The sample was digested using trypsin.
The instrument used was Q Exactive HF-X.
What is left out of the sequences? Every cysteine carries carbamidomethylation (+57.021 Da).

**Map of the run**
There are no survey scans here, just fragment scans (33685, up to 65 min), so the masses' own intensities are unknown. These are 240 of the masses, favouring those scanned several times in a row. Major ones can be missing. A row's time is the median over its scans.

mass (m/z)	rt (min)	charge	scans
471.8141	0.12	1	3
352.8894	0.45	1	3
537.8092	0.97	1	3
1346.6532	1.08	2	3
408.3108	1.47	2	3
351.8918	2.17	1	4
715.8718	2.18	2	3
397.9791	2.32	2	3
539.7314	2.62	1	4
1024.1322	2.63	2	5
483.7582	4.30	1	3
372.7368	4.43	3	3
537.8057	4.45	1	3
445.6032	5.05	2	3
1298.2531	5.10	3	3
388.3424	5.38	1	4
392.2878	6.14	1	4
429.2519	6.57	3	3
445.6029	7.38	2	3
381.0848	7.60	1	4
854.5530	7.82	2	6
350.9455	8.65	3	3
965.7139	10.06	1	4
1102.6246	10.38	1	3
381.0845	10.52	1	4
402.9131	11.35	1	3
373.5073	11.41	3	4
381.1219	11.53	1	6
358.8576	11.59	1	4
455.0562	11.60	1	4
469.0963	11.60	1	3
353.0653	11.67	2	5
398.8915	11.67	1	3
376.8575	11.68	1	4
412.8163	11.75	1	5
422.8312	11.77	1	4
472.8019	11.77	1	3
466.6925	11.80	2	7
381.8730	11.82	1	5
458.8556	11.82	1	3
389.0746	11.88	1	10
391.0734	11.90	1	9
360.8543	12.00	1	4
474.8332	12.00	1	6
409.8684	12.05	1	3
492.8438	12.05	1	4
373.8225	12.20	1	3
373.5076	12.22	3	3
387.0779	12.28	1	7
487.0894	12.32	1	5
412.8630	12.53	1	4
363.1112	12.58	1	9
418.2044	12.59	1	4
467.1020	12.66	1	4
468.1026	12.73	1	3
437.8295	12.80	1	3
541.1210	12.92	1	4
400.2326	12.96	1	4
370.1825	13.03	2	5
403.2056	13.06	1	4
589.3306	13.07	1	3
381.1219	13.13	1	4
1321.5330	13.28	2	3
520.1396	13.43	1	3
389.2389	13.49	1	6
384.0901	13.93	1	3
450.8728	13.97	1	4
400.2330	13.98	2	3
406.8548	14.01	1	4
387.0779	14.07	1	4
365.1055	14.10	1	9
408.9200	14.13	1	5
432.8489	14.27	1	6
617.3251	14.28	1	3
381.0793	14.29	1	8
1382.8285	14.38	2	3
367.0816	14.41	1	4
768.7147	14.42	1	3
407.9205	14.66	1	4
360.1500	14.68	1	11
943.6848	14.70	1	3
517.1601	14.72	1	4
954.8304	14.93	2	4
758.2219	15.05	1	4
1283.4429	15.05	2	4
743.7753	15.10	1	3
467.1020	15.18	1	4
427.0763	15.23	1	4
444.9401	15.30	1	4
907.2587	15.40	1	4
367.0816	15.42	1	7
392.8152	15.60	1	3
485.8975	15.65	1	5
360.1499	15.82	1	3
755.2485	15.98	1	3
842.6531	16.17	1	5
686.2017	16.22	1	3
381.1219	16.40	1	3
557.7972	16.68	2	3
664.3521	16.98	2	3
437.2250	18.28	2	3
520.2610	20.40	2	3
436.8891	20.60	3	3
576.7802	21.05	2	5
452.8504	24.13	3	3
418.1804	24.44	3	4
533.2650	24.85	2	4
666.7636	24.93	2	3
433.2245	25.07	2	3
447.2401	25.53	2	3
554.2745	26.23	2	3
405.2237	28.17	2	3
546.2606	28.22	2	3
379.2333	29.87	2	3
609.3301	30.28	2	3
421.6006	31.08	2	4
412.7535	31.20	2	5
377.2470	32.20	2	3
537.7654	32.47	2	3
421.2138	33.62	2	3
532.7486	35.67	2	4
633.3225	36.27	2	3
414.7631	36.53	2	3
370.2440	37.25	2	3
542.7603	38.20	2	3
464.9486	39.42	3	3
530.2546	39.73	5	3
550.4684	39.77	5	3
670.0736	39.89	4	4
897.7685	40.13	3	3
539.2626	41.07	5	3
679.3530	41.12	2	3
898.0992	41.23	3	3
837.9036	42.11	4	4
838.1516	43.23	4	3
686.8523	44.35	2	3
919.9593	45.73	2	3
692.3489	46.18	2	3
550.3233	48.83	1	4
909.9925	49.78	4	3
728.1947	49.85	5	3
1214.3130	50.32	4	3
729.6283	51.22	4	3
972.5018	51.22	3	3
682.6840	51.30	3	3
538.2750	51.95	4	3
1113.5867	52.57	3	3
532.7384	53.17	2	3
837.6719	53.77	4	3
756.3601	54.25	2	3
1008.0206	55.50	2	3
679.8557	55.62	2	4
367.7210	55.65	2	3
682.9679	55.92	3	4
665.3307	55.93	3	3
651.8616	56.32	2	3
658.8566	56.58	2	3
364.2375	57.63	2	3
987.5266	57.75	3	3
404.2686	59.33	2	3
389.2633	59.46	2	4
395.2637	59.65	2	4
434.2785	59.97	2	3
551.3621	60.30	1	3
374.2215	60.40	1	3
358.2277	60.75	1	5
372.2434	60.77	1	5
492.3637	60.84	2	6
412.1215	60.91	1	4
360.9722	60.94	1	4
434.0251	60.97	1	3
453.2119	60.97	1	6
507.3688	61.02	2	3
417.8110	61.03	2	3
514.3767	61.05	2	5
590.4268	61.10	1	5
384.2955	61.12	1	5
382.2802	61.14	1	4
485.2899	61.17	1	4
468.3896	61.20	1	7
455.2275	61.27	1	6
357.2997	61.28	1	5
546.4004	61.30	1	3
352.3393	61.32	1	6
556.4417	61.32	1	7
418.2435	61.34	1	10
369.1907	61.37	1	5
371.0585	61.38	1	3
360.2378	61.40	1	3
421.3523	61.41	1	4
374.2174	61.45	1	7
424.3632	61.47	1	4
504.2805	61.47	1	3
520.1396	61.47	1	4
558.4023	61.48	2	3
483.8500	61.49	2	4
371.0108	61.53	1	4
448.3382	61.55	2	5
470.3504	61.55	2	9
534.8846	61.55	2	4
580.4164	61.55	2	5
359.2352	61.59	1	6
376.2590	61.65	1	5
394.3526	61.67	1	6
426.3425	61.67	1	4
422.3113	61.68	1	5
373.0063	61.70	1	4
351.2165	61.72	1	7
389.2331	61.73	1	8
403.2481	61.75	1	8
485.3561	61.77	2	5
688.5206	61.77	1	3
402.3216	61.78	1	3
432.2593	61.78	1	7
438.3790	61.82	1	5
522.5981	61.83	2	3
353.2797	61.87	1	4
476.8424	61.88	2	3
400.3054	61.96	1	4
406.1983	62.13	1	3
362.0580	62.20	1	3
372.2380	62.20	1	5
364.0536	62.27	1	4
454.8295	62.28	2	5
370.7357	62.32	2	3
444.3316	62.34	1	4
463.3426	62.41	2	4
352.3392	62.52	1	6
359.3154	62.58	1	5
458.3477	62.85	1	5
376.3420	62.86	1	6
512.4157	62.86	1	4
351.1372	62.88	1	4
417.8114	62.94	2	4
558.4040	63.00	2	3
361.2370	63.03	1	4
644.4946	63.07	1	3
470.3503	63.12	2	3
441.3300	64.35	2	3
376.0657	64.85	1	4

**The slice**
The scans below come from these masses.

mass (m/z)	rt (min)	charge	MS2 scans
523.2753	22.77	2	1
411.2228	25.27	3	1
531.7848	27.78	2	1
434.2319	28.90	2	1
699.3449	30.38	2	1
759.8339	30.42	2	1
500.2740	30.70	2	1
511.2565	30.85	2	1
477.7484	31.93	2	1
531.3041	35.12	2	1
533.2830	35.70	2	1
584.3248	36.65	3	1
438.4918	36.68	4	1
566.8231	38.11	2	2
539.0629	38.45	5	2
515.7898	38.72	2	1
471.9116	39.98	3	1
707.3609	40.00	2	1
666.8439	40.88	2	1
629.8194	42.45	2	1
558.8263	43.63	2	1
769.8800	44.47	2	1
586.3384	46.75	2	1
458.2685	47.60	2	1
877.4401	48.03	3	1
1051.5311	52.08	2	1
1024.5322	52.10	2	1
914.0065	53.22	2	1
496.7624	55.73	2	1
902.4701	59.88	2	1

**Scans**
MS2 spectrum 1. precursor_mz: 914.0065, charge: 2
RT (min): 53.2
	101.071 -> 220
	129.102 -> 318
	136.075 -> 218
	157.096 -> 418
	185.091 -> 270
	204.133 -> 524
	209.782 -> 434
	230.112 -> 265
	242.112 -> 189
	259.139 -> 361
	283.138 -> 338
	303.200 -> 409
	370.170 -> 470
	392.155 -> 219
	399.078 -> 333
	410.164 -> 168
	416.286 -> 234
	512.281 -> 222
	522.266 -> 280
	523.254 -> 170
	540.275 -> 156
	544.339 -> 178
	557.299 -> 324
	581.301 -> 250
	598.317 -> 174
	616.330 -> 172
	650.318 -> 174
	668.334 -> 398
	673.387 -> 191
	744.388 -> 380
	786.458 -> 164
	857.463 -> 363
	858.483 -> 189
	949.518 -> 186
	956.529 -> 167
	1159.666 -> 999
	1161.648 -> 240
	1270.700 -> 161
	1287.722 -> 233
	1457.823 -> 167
Fragment matches:
mz,ion
101.071,immonium Q
129.102,y1-H2O
136.075,immonium Y
157.096,a2
185.091,b2
204.133,y2
242.112,b3
283.138,internal PGQ
303.200,y3
370.170,b4
410.164,b5-NH3
416.286,y4
512.281,a6
522.266,b6-H2O
523.254,b6-NH3
540.275,b6
544.339,y5
581.301,internal PGQGLQ
616.330,internal PLYLE
650.318,b7-H2O
668.334,b7
673.387,y6
744.388,internal PLYLEQ
786.458,y7
949.518,y8
1159.666,y10
1270.700,y11-NH3
1287.722,y11
1457.823,y13
Suggested sequence: SPGQGLQPLYLEQLVGK, firm

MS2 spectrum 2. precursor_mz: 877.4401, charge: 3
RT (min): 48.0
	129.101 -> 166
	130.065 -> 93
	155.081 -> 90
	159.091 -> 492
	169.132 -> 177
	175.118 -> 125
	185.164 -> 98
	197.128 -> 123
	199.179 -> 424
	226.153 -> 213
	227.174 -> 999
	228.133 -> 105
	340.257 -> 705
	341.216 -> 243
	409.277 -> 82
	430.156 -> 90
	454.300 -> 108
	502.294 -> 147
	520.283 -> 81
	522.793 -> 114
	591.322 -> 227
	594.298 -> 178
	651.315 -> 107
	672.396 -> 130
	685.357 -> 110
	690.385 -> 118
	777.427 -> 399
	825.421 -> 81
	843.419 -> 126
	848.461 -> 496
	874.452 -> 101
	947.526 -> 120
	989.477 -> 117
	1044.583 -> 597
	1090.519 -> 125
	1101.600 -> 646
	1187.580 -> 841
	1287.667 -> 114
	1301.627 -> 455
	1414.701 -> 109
Fragment matches:
mz,ion
159.091,immonium W
175.118,y1
430.156,b4
520.283,y4
522.793,y10++
591.322,y5
672.396,y6-H2O
685.357,internal PKPYQA
690.385,y6
777.427,y7
848.461,y8
947.526,y9
1044.583,y10
1101.600,y11
1287.667,y12
Suggested sequence: ADNEAPKPYQAGTWGPVASVAMITR, good

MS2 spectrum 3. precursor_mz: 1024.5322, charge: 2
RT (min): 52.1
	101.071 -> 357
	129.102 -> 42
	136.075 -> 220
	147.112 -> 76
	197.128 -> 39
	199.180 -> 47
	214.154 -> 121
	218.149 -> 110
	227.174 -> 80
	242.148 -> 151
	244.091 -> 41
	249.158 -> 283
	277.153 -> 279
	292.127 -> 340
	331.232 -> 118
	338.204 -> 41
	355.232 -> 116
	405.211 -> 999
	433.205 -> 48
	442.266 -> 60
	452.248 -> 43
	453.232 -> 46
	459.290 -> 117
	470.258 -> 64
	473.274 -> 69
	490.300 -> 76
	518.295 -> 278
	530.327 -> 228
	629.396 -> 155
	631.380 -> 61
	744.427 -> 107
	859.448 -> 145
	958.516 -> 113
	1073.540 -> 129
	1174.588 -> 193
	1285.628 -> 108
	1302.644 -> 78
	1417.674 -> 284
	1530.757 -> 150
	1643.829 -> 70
Fragment matches:
mz,ion
101.071,immonium Q
129.102,y1-H2O
136.075,immonium Y
147.112,y1
199.180,internal LL-CO
214.154,internal QL-CO
218.149,y2
227.174,internal LL
242.148,internal QL
244.091,internal DQ
249.158,a2
277.153,b2
292.127,internal YQ
331.232,y3
355.232,internal QLL
405.211,b3
442.266,y4-NH3
459.290,y4
470.258,internal QLLD
490.300,a4
518.295,b4
530.327,y5
629.396,y6
631.380,b5
744.427,y7
859.448,y8
958.516,y9
1073.540,y10
1174.588,y11
1285.628,y12-NH3
1302.644,y12
1417.674,y13
1530.757,y14
1643.829,y15
Suggested sequence: IYQLLDQTDVDDVAQLAK, firm

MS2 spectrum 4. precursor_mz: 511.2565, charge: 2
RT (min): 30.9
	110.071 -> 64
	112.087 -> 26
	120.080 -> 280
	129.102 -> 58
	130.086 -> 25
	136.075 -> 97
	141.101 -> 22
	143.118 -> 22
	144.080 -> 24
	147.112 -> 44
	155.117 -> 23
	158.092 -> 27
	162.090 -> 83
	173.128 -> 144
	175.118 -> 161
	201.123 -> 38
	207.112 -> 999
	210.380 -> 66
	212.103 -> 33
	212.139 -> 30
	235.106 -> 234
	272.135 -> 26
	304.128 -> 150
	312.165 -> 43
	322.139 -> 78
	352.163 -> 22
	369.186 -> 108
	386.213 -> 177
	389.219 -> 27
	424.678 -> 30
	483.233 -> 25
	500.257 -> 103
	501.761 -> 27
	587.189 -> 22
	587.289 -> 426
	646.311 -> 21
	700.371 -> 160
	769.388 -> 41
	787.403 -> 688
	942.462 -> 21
Fragment matches:
mz,ion
112.087,immonium R-NH3
120.080,immonium F
158.092,y1-NH3
173.128,internal SL-CO
175.118,y1
201.123,internal SL
207.112,a2
212.103,internal NP
235.106,b2
272.135,y2-NH3
304.128,b3-H2O
322.139,b3
369.186,y3-NH3
386.213,y3
483.233,y4-NH3
500.257,y4
587.289,y5
700.371,y6
769.388,y7-H2O
787.403,y7
Suggested sequence: SFSLSNPNR, firm

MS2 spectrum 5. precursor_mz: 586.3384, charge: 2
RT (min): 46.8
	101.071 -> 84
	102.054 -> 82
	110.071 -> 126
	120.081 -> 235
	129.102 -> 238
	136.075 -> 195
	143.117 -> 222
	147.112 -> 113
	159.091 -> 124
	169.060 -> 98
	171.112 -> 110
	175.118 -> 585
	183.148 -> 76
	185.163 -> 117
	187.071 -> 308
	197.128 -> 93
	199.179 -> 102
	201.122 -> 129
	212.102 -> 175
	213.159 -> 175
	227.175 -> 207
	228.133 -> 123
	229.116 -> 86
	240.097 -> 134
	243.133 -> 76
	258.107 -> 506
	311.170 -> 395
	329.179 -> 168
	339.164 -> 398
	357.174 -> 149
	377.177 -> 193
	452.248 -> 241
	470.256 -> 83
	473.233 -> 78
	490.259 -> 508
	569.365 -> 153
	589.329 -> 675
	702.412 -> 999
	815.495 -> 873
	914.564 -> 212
Fragment matches:
mz,ion
102.054,a1
143.117,internal AV-CO
169.060,b2-H2O
171.112,internal AV
175.118,y1
185.163,internal VL-CO
187.071,b2
199.179,internal LL-CO
201.122,internal LS
213.159,internal VL
227.175,internal LL
228.133,internal GAV
240.097,b3-H2O
258.107,b3
329.179,a4
339.164,b4-H2O
357.174,b4
377.177,y3
452.248,b5-H2O
470.256,b5
473.233,y4-NH3
490.259,y4
589.329,y5
702.412,y6
815.495,y7
914.564,y8
Suggested sequence: EGAVLLVLSDR, firm

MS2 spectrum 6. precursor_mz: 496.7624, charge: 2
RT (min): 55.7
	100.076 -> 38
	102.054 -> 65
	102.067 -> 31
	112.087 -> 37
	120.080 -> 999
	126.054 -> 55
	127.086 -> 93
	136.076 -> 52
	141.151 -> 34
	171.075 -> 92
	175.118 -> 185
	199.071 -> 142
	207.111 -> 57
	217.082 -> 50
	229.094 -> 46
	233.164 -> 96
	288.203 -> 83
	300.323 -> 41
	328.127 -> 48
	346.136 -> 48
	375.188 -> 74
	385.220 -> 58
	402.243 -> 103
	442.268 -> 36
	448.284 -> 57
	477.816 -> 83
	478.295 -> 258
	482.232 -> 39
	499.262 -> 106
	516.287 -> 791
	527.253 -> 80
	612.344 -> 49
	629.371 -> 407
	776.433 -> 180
Fragment matches: -
Suggested sequence: unidentified

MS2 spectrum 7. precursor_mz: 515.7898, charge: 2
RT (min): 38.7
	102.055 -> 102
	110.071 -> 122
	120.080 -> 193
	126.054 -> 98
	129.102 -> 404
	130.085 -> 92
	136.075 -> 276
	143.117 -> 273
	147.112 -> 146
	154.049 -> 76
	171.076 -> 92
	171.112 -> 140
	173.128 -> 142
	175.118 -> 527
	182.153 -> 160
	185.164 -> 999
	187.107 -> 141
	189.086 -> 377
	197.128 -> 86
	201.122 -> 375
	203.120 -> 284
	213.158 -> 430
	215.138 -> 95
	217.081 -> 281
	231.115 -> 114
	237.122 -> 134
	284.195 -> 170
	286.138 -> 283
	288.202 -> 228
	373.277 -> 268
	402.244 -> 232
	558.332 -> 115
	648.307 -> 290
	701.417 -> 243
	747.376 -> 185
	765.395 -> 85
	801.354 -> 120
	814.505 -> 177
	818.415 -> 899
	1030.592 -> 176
Fragment matches:
mz,ion
143.117,internal VA-CO
171.112,internal VA
175.118,y1
185.164,a2
203.120,internal VM-CO
213.158,b2
231.115,internal VM
284.195,b3
288.202,y2
402.244,y3
648.307,y5
747.376,y6
818.415,y7
Suggested sequence: LVAVMDNLR, firm

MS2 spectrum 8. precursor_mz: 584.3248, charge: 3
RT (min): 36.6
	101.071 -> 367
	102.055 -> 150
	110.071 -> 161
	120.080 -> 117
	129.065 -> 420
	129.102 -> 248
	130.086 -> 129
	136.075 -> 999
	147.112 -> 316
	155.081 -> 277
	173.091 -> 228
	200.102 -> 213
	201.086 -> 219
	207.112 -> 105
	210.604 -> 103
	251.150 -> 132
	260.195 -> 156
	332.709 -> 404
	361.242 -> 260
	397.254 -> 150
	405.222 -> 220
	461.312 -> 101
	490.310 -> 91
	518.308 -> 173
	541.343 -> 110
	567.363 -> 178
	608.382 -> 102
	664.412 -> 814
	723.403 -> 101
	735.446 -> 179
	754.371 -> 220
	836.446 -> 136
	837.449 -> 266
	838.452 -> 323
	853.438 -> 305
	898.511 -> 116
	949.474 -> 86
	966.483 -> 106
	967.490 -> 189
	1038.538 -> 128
Fragment matches:
mz,ion
102.055,immonium E
110.071,immonium H
129.102,y1-H2O
130.086,y1-NH3
136.075,immonium Y
147.112,y1
155.081,internal PG
251.150,internal LH
260.195,y2
332.709,y6++
397.254,y3
405.222,internal PGLH
518.308,internal PGLHL
567.363,y5
664.412,y6
735.446,y7
754.371,b7
853.438,b8
898.511,y8
Suggested sequence: DGENKPLVYAPGLHLK, good

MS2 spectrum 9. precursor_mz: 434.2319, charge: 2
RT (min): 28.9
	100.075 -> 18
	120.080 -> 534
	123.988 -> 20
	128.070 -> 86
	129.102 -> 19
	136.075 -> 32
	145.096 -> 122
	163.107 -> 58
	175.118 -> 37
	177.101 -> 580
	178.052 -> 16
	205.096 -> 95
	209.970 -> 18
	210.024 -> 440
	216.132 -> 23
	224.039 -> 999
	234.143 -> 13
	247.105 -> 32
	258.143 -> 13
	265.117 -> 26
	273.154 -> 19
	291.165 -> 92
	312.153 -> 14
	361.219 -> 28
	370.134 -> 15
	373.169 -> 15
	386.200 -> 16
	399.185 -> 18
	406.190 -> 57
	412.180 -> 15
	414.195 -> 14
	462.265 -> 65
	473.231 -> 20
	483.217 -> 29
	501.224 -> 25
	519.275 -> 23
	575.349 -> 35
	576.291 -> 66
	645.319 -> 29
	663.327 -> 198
Fragment matches:
mz,ion
136.075,immonium Y
175.118,y1
265.117,a2
361.219,y3
406.190,b3
462.265,y4
575.349,y5
Suggested sequence: EYLTSVR, good

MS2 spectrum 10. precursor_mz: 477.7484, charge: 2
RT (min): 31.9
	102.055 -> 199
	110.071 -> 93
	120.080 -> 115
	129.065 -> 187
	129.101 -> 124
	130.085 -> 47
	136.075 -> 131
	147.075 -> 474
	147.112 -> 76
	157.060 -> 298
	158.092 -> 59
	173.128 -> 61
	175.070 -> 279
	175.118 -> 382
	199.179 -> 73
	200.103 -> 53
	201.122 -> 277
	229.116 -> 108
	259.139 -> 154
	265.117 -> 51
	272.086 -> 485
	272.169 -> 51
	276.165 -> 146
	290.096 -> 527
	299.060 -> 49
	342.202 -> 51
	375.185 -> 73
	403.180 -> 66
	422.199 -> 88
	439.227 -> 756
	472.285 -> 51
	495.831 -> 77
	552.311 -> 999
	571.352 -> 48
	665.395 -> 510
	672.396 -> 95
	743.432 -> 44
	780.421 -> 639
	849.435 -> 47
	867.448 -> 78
Fragment matches:
mz,ion
136.075,immonium Y
147.075,a2
157.060,b2-H2O
158.092,y1-NH3
175.070,b2
175.118,y1
201.122,internal DL-CO
229.116,internal DL
259.139,y2-NH3
265.117,internal YT
272.086,b3-H2O
276.165,y2
290.096,b3
342.202,internal DLL
375.185,a4
403.180,b4
422.199,y3-NH3
439.227,y3
552.311,y4
665.395,y5
780.421,y6
849.435,y7-H2O
867.448,y7
Suggested sequence: SSDLLYTR, firm

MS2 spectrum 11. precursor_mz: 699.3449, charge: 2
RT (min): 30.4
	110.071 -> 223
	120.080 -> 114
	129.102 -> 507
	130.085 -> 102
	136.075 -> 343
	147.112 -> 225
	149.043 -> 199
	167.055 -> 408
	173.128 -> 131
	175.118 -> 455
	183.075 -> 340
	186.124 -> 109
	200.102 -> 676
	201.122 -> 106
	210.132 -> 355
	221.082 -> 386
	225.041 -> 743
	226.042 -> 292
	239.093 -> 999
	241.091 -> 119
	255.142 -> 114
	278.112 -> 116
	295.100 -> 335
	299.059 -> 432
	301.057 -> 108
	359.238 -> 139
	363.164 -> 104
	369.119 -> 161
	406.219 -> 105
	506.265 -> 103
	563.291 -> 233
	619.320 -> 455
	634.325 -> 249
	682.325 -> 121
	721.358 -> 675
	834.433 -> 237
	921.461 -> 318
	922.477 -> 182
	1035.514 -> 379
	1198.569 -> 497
Fragment matches:
mz,ion
136.075,immonium Y
175.118,y1
183.075,b2-NH3
200.102,b2
363.164,b3
506.265,y4
563.291,y5
634.325,y6
721.358,y7
834.433,y8
921.461,y9
1035.514,y10
1198.569,y11
Suggested sequence: AQYNSISAGPAYR, firm

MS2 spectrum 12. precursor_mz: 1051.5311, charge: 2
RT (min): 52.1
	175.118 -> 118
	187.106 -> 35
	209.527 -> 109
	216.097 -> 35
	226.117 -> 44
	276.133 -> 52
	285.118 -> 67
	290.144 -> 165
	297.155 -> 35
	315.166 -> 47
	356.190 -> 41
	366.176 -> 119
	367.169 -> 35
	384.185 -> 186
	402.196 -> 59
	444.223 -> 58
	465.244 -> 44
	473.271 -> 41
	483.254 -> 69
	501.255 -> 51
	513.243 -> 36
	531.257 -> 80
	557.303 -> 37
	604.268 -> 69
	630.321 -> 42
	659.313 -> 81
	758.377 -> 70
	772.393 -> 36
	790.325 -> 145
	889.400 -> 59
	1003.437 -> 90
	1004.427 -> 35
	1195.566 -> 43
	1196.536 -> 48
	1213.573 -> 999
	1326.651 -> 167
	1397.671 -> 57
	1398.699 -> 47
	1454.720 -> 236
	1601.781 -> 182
Fragment matches:
mz,ion
175.118,y1
187.106,b2
216.097,internal SAG
276.133,internal FGA
290.144,y2
297.155,b4-H2O
315.166,b4
384.185,b5-H2O
402.196,b5
483.254,b6-H2O
604.268,y5
630.321,b7-H2O
758.377,b9-H2O
790.325,y7
889.400,y8
1003.437,y9
1195.566,y11-H2O
1196.536,y11-NH3
1213.573,y11
1326.651,y12
1454.720,y14
1601.781,y15
Suggested sequence: VSAGSVFGALPLNVGEQADDR, firm

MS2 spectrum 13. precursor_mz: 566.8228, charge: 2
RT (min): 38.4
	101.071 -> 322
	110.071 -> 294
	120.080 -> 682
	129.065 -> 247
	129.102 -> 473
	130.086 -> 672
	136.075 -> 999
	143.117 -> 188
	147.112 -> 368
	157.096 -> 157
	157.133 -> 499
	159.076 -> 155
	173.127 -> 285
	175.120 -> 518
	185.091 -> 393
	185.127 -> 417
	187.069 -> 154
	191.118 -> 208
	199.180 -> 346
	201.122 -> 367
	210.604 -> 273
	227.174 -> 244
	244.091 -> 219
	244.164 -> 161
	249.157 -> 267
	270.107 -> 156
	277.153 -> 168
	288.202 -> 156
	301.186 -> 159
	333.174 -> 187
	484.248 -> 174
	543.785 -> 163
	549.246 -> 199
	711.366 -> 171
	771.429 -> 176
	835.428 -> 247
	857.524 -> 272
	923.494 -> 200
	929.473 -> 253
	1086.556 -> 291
Fragment matches:
mz,ion
101.071,immonium Q
129.102,y1-H2O
130.086,y1-NH3
147.112,y1
157.133,a2
185.127,b2
201.122,y2-NH3
301.186,y6++
835.428,y8
Suggested sequence: ALLSM(+15.99)AIQAAK, good

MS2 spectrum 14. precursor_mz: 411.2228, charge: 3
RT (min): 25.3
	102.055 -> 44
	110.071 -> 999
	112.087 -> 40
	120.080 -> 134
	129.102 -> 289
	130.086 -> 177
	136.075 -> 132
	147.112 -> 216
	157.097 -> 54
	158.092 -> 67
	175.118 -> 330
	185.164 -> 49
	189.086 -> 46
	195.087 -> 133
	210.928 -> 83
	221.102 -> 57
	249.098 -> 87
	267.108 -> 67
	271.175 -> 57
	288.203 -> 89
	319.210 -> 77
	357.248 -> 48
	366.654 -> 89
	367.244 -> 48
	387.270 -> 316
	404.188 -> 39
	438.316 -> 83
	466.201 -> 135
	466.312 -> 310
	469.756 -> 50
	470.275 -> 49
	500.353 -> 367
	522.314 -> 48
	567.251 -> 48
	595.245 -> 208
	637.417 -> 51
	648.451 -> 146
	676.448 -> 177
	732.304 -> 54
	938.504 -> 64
Fragment matches:
mz,ion
102.055,immonium E
110.071,immonium H
112.087,immonium R-NH3
129.102,internal GV-CO
157.097,internal GV
158.092,y1-NH3
175.118,y1
195.087,b2
249.098,internal EH-H2O
267.108,internal EH
271.175,y2-NH3
288.203,y2
319.210,y5++
366.654,b7++
387.270,y3
466.201,b5
469.756,y8++
500.353,y4
567.251,a6
595.245,b6
637.417,y5
732.304,b7
938.504,y8
Suggested sequence: HGVGDEHIVLR, firm

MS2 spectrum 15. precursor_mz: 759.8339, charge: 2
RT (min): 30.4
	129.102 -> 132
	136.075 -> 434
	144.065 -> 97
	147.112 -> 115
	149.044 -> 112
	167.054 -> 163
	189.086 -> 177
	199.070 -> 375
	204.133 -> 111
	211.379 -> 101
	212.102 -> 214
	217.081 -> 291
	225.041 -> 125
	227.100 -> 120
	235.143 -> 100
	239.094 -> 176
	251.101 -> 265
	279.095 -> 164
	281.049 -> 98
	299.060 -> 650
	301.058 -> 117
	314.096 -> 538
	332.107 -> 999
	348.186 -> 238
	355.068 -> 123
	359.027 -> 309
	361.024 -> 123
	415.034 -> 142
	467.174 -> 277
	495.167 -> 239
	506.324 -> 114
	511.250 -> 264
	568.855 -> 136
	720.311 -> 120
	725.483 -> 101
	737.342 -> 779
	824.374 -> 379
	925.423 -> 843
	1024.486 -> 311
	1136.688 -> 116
Fragment matches:
mz,ion
129.102,y1-H2O
136.075,immonium Y
147.112,y1
189.086,a2
199.070,b2-H2O
217.081,b2
227.100,internal PE
251.101,internal DY-CO
279.095,internal DY
314.096,b3-H2O
332.107,b3
348.186,y3
467.174,a4
495.167,b4
511.250,y4
720.311,y6-NH3
737.342,y6
824.374,y7
925.423,y8
1024.486,y9
Suggested sequence: DTDYVTSPEYNSK, firm

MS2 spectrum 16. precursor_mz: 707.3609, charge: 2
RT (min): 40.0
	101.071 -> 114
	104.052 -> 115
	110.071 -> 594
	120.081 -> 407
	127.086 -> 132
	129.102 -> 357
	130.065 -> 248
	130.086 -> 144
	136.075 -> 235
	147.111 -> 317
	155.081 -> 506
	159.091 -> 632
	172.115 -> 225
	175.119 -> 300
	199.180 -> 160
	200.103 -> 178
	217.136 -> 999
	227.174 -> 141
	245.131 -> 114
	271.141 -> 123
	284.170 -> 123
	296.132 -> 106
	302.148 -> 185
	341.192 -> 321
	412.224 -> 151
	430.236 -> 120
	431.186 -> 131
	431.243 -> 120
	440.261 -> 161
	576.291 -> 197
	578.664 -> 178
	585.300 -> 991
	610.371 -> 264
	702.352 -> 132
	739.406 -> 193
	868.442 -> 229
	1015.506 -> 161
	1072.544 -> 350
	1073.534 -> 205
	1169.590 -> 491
Fragment matches:
mz,ion
104.052,immonium M
110.071,immonium H
120.081,immonium F
127.086,internal PG-CO
129.102,y1-H2O
130.086,y1-NH3
147.111,y1
155.081,internal PG
217.136,a2
245.131,b2
284.170,y2
302.148,internal PGF
341.192,y3
440.261,y4
576.291,y11-H2O++
585.300,y11++
610.371,y6
739.406,y7
868.442,y8
1015.506,y9
1072.544,y10
1073.534,b10
1169.590,y11
Suggested sequence: MIPGFEEGLVGHK, firm

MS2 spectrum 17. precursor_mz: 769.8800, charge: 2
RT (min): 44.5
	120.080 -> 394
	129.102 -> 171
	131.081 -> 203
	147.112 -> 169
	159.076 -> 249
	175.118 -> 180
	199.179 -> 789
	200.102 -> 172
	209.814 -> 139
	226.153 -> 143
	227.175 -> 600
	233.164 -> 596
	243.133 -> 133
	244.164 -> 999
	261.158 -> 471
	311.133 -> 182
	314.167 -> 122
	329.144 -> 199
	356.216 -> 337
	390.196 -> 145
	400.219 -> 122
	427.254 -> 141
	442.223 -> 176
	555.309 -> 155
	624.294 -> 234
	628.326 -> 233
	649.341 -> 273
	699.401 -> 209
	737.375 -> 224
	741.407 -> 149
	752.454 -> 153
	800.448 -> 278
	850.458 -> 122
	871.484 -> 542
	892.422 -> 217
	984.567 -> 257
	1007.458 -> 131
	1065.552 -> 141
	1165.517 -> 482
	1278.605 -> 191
Fragment matches:
mz,ion
120.080,immonium F
175.118,y1
233.164,a2
261.158,b2
649.341,y6
892.422,y8
1007.458,y9
1165.517,y11
1278.605,y12
Suggested sequence: LFIGTDNEGGNVFR, good
Probably mixed in: LLEAQIATGGIIDPK, charge 2, m/z 769.94; its peaks: y1 147.112, b2 227.175, y2 244.164, b3 356.216, b4 427.254, b5 555.309, y7 699.401, y8 800.448, y9 871.484, y10 984.567

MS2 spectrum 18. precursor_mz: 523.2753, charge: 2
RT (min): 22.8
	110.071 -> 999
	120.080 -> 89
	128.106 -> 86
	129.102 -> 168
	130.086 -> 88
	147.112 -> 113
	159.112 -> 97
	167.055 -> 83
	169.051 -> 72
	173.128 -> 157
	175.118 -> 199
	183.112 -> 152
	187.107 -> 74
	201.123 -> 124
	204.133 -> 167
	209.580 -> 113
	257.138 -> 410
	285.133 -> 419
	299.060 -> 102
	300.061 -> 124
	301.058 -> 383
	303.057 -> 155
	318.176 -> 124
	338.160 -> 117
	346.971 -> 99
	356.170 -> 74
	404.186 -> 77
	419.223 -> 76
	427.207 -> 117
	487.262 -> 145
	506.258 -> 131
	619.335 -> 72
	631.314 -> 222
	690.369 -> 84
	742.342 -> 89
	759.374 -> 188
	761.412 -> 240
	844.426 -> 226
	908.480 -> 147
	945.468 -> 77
Fragment matches:
mz,ion
110.071,immonium H
120.080,immonium F
129.102,y1-H2O
130.086,y1-NH3
147.112,y1
173.128,internal LS-CO
183.112,internal LS-H2O
187.107,y2-NH3
201.123,internal LS
204.133,y2
257.138,a2
285.133,b2
318.176,y3
338.160,b3-H2O
356.170,b3
419.223,y4
427.207,b4
506.258,y5
619.335,y6
690.369,y7
761.412,y8
908.480,y9
Suggested sequence: HFAALSTNGK, firm

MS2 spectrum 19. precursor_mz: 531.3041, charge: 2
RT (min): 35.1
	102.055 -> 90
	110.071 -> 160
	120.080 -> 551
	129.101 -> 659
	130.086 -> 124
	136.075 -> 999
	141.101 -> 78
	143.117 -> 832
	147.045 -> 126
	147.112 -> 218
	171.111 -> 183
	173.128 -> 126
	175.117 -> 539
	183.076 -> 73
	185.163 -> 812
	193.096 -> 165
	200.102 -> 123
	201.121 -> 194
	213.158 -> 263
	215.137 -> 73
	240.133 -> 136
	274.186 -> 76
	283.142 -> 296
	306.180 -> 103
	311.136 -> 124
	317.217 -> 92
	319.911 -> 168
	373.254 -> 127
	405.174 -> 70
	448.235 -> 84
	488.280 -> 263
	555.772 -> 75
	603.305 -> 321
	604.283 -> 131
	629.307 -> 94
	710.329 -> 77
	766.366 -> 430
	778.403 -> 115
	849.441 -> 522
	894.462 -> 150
Fragment matches:
mz,ion
102.055,immonium E
120.080,immonium F
129.101,y1-H2O
130.086,y1-NH3
147.112,y1
185.163,a2
213.158,b2
317.217,y3
405.174,internal FEQ
488.280,b5
778.403,y7
849.441,y8
Suggested sequence: LVAGFEQAVK, firm

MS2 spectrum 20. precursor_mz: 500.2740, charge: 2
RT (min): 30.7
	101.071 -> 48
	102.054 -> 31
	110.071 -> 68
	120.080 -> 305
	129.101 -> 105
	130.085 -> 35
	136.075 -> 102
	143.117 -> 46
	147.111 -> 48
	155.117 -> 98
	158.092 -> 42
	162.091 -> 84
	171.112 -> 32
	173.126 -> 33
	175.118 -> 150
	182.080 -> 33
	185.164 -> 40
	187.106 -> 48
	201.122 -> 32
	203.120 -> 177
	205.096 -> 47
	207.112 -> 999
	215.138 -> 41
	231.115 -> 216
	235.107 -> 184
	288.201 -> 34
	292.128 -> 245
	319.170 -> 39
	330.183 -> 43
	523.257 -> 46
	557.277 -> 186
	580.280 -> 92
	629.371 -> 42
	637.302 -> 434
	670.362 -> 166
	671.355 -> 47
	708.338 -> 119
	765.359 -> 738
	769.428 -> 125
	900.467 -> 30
Fragment matches:
mz,ion
158.092,y1-NH3
175.118,y1
203.120,a2
231.115,b2
330.183,b3
557.277,y6
670.362,y7
769.428,y8
900.467,y9
Suggested sequence: VMVLGGGPNR, firm

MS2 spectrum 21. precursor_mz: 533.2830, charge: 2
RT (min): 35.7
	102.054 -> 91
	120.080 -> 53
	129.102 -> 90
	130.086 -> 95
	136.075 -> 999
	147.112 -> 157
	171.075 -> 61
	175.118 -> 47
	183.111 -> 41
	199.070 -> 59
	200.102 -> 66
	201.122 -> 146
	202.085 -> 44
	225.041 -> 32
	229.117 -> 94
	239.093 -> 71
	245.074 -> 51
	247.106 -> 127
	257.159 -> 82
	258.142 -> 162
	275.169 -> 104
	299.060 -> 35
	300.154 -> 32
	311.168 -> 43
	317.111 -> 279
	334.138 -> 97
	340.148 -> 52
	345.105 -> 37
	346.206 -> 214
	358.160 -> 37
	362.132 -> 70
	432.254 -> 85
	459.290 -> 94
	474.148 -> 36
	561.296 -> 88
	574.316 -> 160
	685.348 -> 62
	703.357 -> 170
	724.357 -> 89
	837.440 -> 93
Fragment matches:
mz,ion
102.054,a1
136.075,immonium Y
175.118,y1
201.122,a2
229.117,b2
258.142,internal GLS
300.154,internal EGL
432.254,y4
561.296,y5
724.357,y6
837.440,y7
Suggested sequence: EVLYEGLSR, firm

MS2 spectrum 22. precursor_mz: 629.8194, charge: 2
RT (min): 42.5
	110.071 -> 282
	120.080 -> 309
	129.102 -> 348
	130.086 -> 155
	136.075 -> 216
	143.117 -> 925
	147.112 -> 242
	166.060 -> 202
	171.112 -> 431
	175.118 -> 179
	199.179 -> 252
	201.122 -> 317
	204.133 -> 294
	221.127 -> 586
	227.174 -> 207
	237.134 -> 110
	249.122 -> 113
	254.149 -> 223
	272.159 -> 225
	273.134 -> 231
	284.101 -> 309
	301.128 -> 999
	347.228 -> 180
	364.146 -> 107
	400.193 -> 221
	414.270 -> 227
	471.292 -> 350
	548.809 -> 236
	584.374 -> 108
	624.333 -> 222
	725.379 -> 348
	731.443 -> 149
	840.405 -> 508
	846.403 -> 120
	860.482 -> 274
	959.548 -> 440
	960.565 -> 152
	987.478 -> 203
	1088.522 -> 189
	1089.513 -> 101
Fragment matches:
mz,ion
120.080,immonium F
129.102,y1-H2O
130.086,y1-NH3
136.075,immonium Y
143.117,a2
147.112,y1
171.112,b2
254.149,b3-H2O
272.159,b3
347.228,y3
364.146,internal TFD
624.333,y6
725.379,y7
840.405,y8
987.478,y9
1088.522,y10
Suggested sequence: GITFDTGGYSLK, firm
Probably mixed in: YHVEFLGPLGK, charge 2, m/z 630.34; its peaks: y2 204.133, b2 301.128, b3 400.193, y4 414.270, y5 471.292, y6 584.374, y7 731.443, y8 860.482, y9 959.548

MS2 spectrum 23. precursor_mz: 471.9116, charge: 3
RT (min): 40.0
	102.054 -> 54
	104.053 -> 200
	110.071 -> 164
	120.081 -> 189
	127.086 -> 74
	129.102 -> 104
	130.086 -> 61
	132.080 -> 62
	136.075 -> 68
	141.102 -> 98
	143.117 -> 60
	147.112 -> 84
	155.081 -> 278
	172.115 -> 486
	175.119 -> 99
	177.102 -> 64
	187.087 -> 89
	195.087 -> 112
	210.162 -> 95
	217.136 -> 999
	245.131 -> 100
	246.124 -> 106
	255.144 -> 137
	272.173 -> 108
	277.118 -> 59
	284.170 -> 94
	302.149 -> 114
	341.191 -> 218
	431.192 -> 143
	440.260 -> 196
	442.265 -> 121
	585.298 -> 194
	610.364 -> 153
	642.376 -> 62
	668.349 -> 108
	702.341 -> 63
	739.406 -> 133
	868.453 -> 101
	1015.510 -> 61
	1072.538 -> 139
Same neutral mass as scan 16, in a different charge state and at about the same time. Recurring here: scan 16's y3, y4, y6, y7, y8, y9, y10 and y11++.
Fragment matches:
mz,ion
102.054,immonium E
104.053,immonium M
110.071,immonium H
120.081,immonium F
127.086,internal PG-CO
129.102,y1-H2O
130.086,y1-NH3
147.112,y1
155.081,internal PG
195.087,internal GH
217.136,a2
245.131,b2
277.118,internal FE
284.170,y2
302.149,internal PGF
341.191,y3
431.192,internal PGFE
440.260,y4
585.298,y11++
610.364,y6
739.406,y7
868.453,y8
1015.510,y9
1072.538,y10
Suggested sequence: MIPGFEEGLVGHK, firm

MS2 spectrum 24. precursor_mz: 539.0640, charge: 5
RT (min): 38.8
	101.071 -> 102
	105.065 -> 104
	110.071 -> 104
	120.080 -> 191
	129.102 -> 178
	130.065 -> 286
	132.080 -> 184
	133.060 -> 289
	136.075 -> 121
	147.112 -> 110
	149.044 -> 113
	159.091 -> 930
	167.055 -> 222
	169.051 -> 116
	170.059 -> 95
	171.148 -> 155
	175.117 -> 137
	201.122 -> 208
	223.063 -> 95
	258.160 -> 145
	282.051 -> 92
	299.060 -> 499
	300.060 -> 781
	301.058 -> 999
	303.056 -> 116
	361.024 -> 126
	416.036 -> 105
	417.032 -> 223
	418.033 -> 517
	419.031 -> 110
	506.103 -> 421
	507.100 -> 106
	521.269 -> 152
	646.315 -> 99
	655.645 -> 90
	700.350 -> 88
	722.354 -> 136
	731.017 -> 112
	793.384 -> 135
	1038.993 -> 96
Fragment matches:
mz,ion
101.071,immonium Q
110.071,immonium H
129.102,y1-H2O
136.075,immonium Y
147.112,y1
201.122,b2
722.354,b13++
731.017,b19+++
Suggested sequence: TVSSIMTSRHDVEYLELNDPQEK, speculative

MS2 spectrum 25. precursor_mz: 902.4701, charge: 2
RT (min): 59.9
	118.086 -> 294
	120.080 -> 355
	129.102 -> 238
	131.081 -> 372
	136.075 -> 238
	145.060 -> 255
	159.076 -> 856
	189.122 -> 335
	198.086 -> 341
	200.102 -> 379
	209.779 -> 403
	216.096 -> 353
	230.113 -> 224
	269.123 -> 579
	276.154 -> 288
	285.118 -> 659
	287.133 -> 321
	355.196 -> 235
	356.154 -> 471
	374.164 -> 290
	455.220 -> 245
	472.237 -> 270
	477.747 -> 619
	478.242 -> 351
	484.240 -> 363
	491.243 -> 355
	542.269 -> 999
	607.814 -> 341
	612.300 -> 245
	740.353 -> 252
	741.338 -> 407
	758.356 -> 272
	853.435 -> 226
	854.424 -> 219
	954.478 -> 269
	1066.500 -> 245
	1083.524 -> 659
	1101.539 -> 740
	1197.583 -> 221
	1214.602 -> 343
Fragment matches:
mz,ion
118.086,y1
131.081,internal AS-CO
145.060,internal SG
159.076,internal AS
189.122,y2
198.086,internal SGA-H2O
200.102,b2
216.096,internal SGA
230.113,internal TQ
269.123,b3-H2O
276.154,y3
287.133,b3
472.237,internal ITQE
484.240,b5-NH3
491.243,y6
612.300,b6-NH3
740.353,b7-H2O
741.338,b7-NH3
853.435,b8-H2O
854.424,b8-NH3
954.478,b9-H2O
1083.524,b10-H2O
1101.539,b10
1197.583,b11-NH3
Suggested sequence: QASITQELTEIVSGASAV, good

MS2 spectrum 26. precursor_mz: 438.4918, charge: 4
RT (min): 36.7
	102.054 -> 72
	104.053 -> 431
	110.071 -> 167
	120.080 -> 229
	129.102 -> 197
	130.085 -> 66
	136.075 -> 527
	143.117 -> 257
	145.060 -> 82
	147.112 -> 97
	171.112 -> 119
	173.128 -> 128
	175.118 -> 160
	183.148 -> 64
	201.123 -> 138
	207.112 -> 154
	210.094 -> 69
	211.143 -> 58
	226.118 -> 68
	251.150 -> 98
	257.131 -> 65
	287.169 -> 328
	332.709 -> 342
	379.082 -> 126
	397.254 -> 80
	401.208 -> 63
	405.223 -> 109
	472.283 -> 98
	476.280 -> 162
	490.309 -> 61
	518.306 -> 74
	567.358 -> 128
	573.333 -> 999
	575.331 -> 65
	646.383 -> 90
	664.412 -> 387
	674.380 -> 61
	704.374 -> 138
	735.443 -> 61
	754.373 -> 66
Same neutral mass as scan 8, at another charge and at about the same time. The peaks in common include that scan's b7, y1, y3, y5, y6, y6++ and y7.
Fragment matches:
mz,ion
102.054,immonium E
110.071,immonium H
129.102,y1-H2O
130.085,y1-NH3
136.075,immonium Y
145.060,a2
147.112,y1
226.118,internal APG
332.709,y6++
397.254,y3
405.223,internal PGLH
518.306,internal PGLHL
567.358,y5
664.412,y6
735.443,y7
754.373,b7
Suggested sequence: DGENKPLVYAPGLHLK, good

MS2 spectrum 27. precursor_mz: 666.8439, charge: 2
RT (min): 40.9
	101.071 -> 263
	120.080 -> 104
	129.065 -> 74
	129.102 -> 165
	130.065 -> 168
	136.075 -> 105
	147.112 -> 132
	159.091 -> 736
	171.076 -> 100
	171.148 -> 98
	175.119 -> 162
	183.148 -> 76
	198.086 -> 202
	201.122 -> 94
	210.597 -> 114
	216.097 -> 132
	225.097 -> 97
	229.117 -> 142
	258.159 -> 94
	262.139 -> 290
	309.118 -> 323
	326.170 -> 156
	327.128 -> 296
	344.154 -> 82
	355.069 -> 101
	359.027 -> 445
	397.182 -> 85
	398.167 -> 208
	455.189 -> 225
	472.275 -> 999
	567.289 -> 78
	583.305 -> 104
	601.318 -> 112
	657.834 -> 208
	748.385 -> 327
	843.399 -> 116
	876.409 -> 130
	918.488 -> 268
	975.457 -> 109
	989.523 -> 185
Fragment matches:
mz,ion
101.071,a1
120.080,immonium F
129.065,internal AG
129.102,y1-H2O
147.112,y1
198.086,b2-H2O
201.122,internal LD-CO
216.097,b2
229.117,internal LD
262.139,y2
326.170,internal PLD
327.128,b3-NH3
344.154,b3
397.182,b4-H2O
398.167,b4-NH3
455.189,b5-NH3
472.275,y4
567.289,b6-H2O
583.305,y5-H2O
601.318,y5
657.834,p-H2O++
748.385,y6
843.399,b8-H2O
918.488,y8
989.523,y9
Suggested sequence: QSQAGIFEPLDK, firm

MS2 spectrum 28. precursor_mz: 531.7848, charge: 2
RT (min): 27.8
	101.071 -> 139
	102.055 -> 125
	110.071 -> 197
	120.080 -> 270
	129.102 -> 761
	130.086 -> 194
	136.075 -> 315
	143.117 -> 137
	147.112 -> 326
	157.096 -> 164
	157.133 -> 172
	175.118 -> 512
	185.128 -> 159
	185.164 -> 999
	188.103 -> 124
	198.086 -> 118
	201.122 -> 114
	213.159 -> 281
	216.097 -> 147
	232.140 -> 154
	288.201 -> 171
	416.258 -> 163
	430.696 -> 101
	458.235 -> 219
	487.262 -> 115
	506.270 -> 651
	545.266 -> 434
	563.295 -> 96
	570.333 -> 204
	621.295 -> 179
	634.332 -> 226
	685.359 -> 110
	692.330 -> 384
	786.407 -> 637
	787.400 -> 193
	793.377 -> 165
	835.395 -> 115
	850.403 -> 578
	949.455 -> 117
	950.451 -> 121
Fragment matches:
mz,ion
175.118,y1
185.164,a2
213.159,b2
288.201,y2
416.258,y4
563.295,y5
570.333,y6-CH4SO
634.332,y6
685.359,y7-CH4SO
786.407,y8-CH4SO
850.403,y8
Suggested sequence: IVTDAM(+15.99)GALR, firm

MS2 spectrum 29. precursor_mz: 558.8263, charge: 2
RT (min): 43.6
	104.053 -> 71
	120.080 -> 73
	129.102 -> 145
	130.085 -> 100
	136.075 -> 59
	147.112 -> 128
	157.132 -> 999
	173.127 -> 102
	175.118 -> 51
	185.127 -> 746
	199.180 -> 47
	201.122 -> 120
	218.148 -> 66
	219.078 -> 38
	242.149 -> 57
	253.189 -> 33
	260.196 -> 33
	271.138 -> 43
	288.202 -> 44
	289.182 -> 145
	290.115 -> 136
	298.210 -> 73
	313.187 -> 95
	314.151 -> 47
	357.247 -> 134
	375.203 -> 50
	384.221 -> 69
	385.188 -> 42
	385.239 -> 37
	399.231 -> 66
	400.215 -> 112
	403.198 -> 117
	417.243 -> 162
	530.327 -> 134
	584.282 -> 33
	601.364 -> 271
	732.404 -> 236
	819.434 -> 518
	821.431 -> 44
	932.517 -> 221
Against scan 13, this peptide measures about 15.99 Da lighter. Recurring here: scan 13's b2 and y1. Moved by the same mass: scan 13's y8 to 819.434.
Fragment matches:
mz,ion
104.053,immonium M
129.102,y1-H2O
130.085,y1-NH3
147.112,y1
157.132,a2
185.127,b2
201.122,y2-NH3
218.148,y2
219.078,internal SM
242.149,internal IQ
271.138,internal QAA
289.182,y3
290.115,internal SMA
298.210,b3
313.187,internal AIQ
357.247,a4
384.221,internal AIQA
385.239,b4
399.231,y4-H2O
400.215,y4-NH3
403.198,internal LSMA
417.243,y4
530.327,y5
601.364,y6
732.404,y7
819.434,y8
932.517,y9
Suggested sequence: ALLSMAIQAAK, firm

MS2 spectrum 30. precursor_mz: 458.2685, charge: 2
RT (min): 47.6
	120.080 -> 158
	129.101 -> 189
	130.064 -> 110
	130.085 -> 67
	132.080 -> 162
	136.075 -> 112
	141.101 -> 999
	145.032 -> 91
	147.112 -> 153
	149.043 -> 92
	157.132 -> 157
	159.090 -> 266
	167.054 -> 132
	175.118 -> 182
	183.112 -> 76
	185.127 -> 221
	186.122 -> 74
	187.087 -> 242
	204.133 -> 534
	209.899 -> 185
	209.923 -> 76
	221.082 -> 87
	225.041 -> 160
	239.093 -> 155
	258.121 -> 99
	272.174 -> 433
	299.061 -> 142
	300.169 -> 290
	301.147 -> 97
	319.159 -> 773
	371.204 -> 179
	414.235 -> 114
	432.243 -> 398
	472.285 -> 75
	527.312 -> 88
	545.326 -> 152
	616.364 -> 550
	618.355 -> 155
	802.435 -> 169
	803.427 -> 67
Fragment matches:
mz,ion
129.101,y1-H2O
130.085,y1-NH3
147.112,y1
157.132,internal AL-CO
159.090,immonium W
185.127,internal AL
186.122,y2-H2O
204.133,y2
258.121,internal WA
272.174,a2
300.169,b2
301.147,y3-H2O
319.159,y3
371.204,b3
414.235,y4-H2O
432.243,y4
545.326,y5
616.364,y6
802.435,y7
Suggested sequence: LWALLN(+0.98)GK, firm

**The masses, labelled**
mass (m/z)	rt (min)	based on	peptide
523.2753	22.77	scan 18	HFAALSTNGK
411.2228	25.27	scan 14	HGVGDEHIVLR
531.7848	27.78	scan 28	IVTDAM(+15.99)GALR
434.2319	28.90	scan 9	EYLTSVR
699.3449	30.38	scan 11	AQYNSISAGPAYR
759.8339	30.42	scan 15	DTDYVTSPEYNSK
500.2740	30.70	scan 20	VMVLGGGPNR
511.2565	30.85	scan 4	SFSLSNPNR
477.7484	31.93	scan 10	SSDLLYTR
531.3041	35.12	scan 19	LVAGFEQAVK
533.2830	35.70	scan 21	EVLYEGLSR
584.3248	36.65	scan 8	DGENKPLVYAPGLHLK
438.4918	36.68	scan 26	DGENKPLVYAPGLHLK
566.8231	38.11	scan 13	ALLSM(+15.99)AIQAAK
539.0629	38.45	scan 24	TVSSIMTSRHDVEYLELNDPQEK (only a guess)
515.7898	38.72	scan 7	LVAVMDNLR
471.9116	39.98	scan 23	MIPGFEEGLVGHK
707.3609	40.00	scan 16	MIPGFEEGLVGHK
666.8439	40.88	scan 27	QSQAGIFEPLDK
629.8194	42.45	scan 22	GITFDTGGYSLK
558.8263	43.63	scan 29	ALLSMAIQAAK
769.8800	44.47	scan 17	LFIGTDNEGGNVFR
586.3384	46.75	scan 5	EGAVLLVLSDR
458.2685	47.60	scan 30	LWALLN(+0.98)GK
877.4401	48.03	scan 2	ADNEAPKPYQAGTWGPVASVAMITR
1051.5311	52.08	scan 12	VSAGSVFGALPLNVGEQADDR
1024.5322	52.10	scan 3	IYQLLDQTDVDDVAQLAK
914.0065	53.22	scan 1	SPGQGLQPLYLEQLVGK
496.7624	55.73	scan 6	unknown
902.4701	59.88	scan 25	QASITQELTEIVSGASAV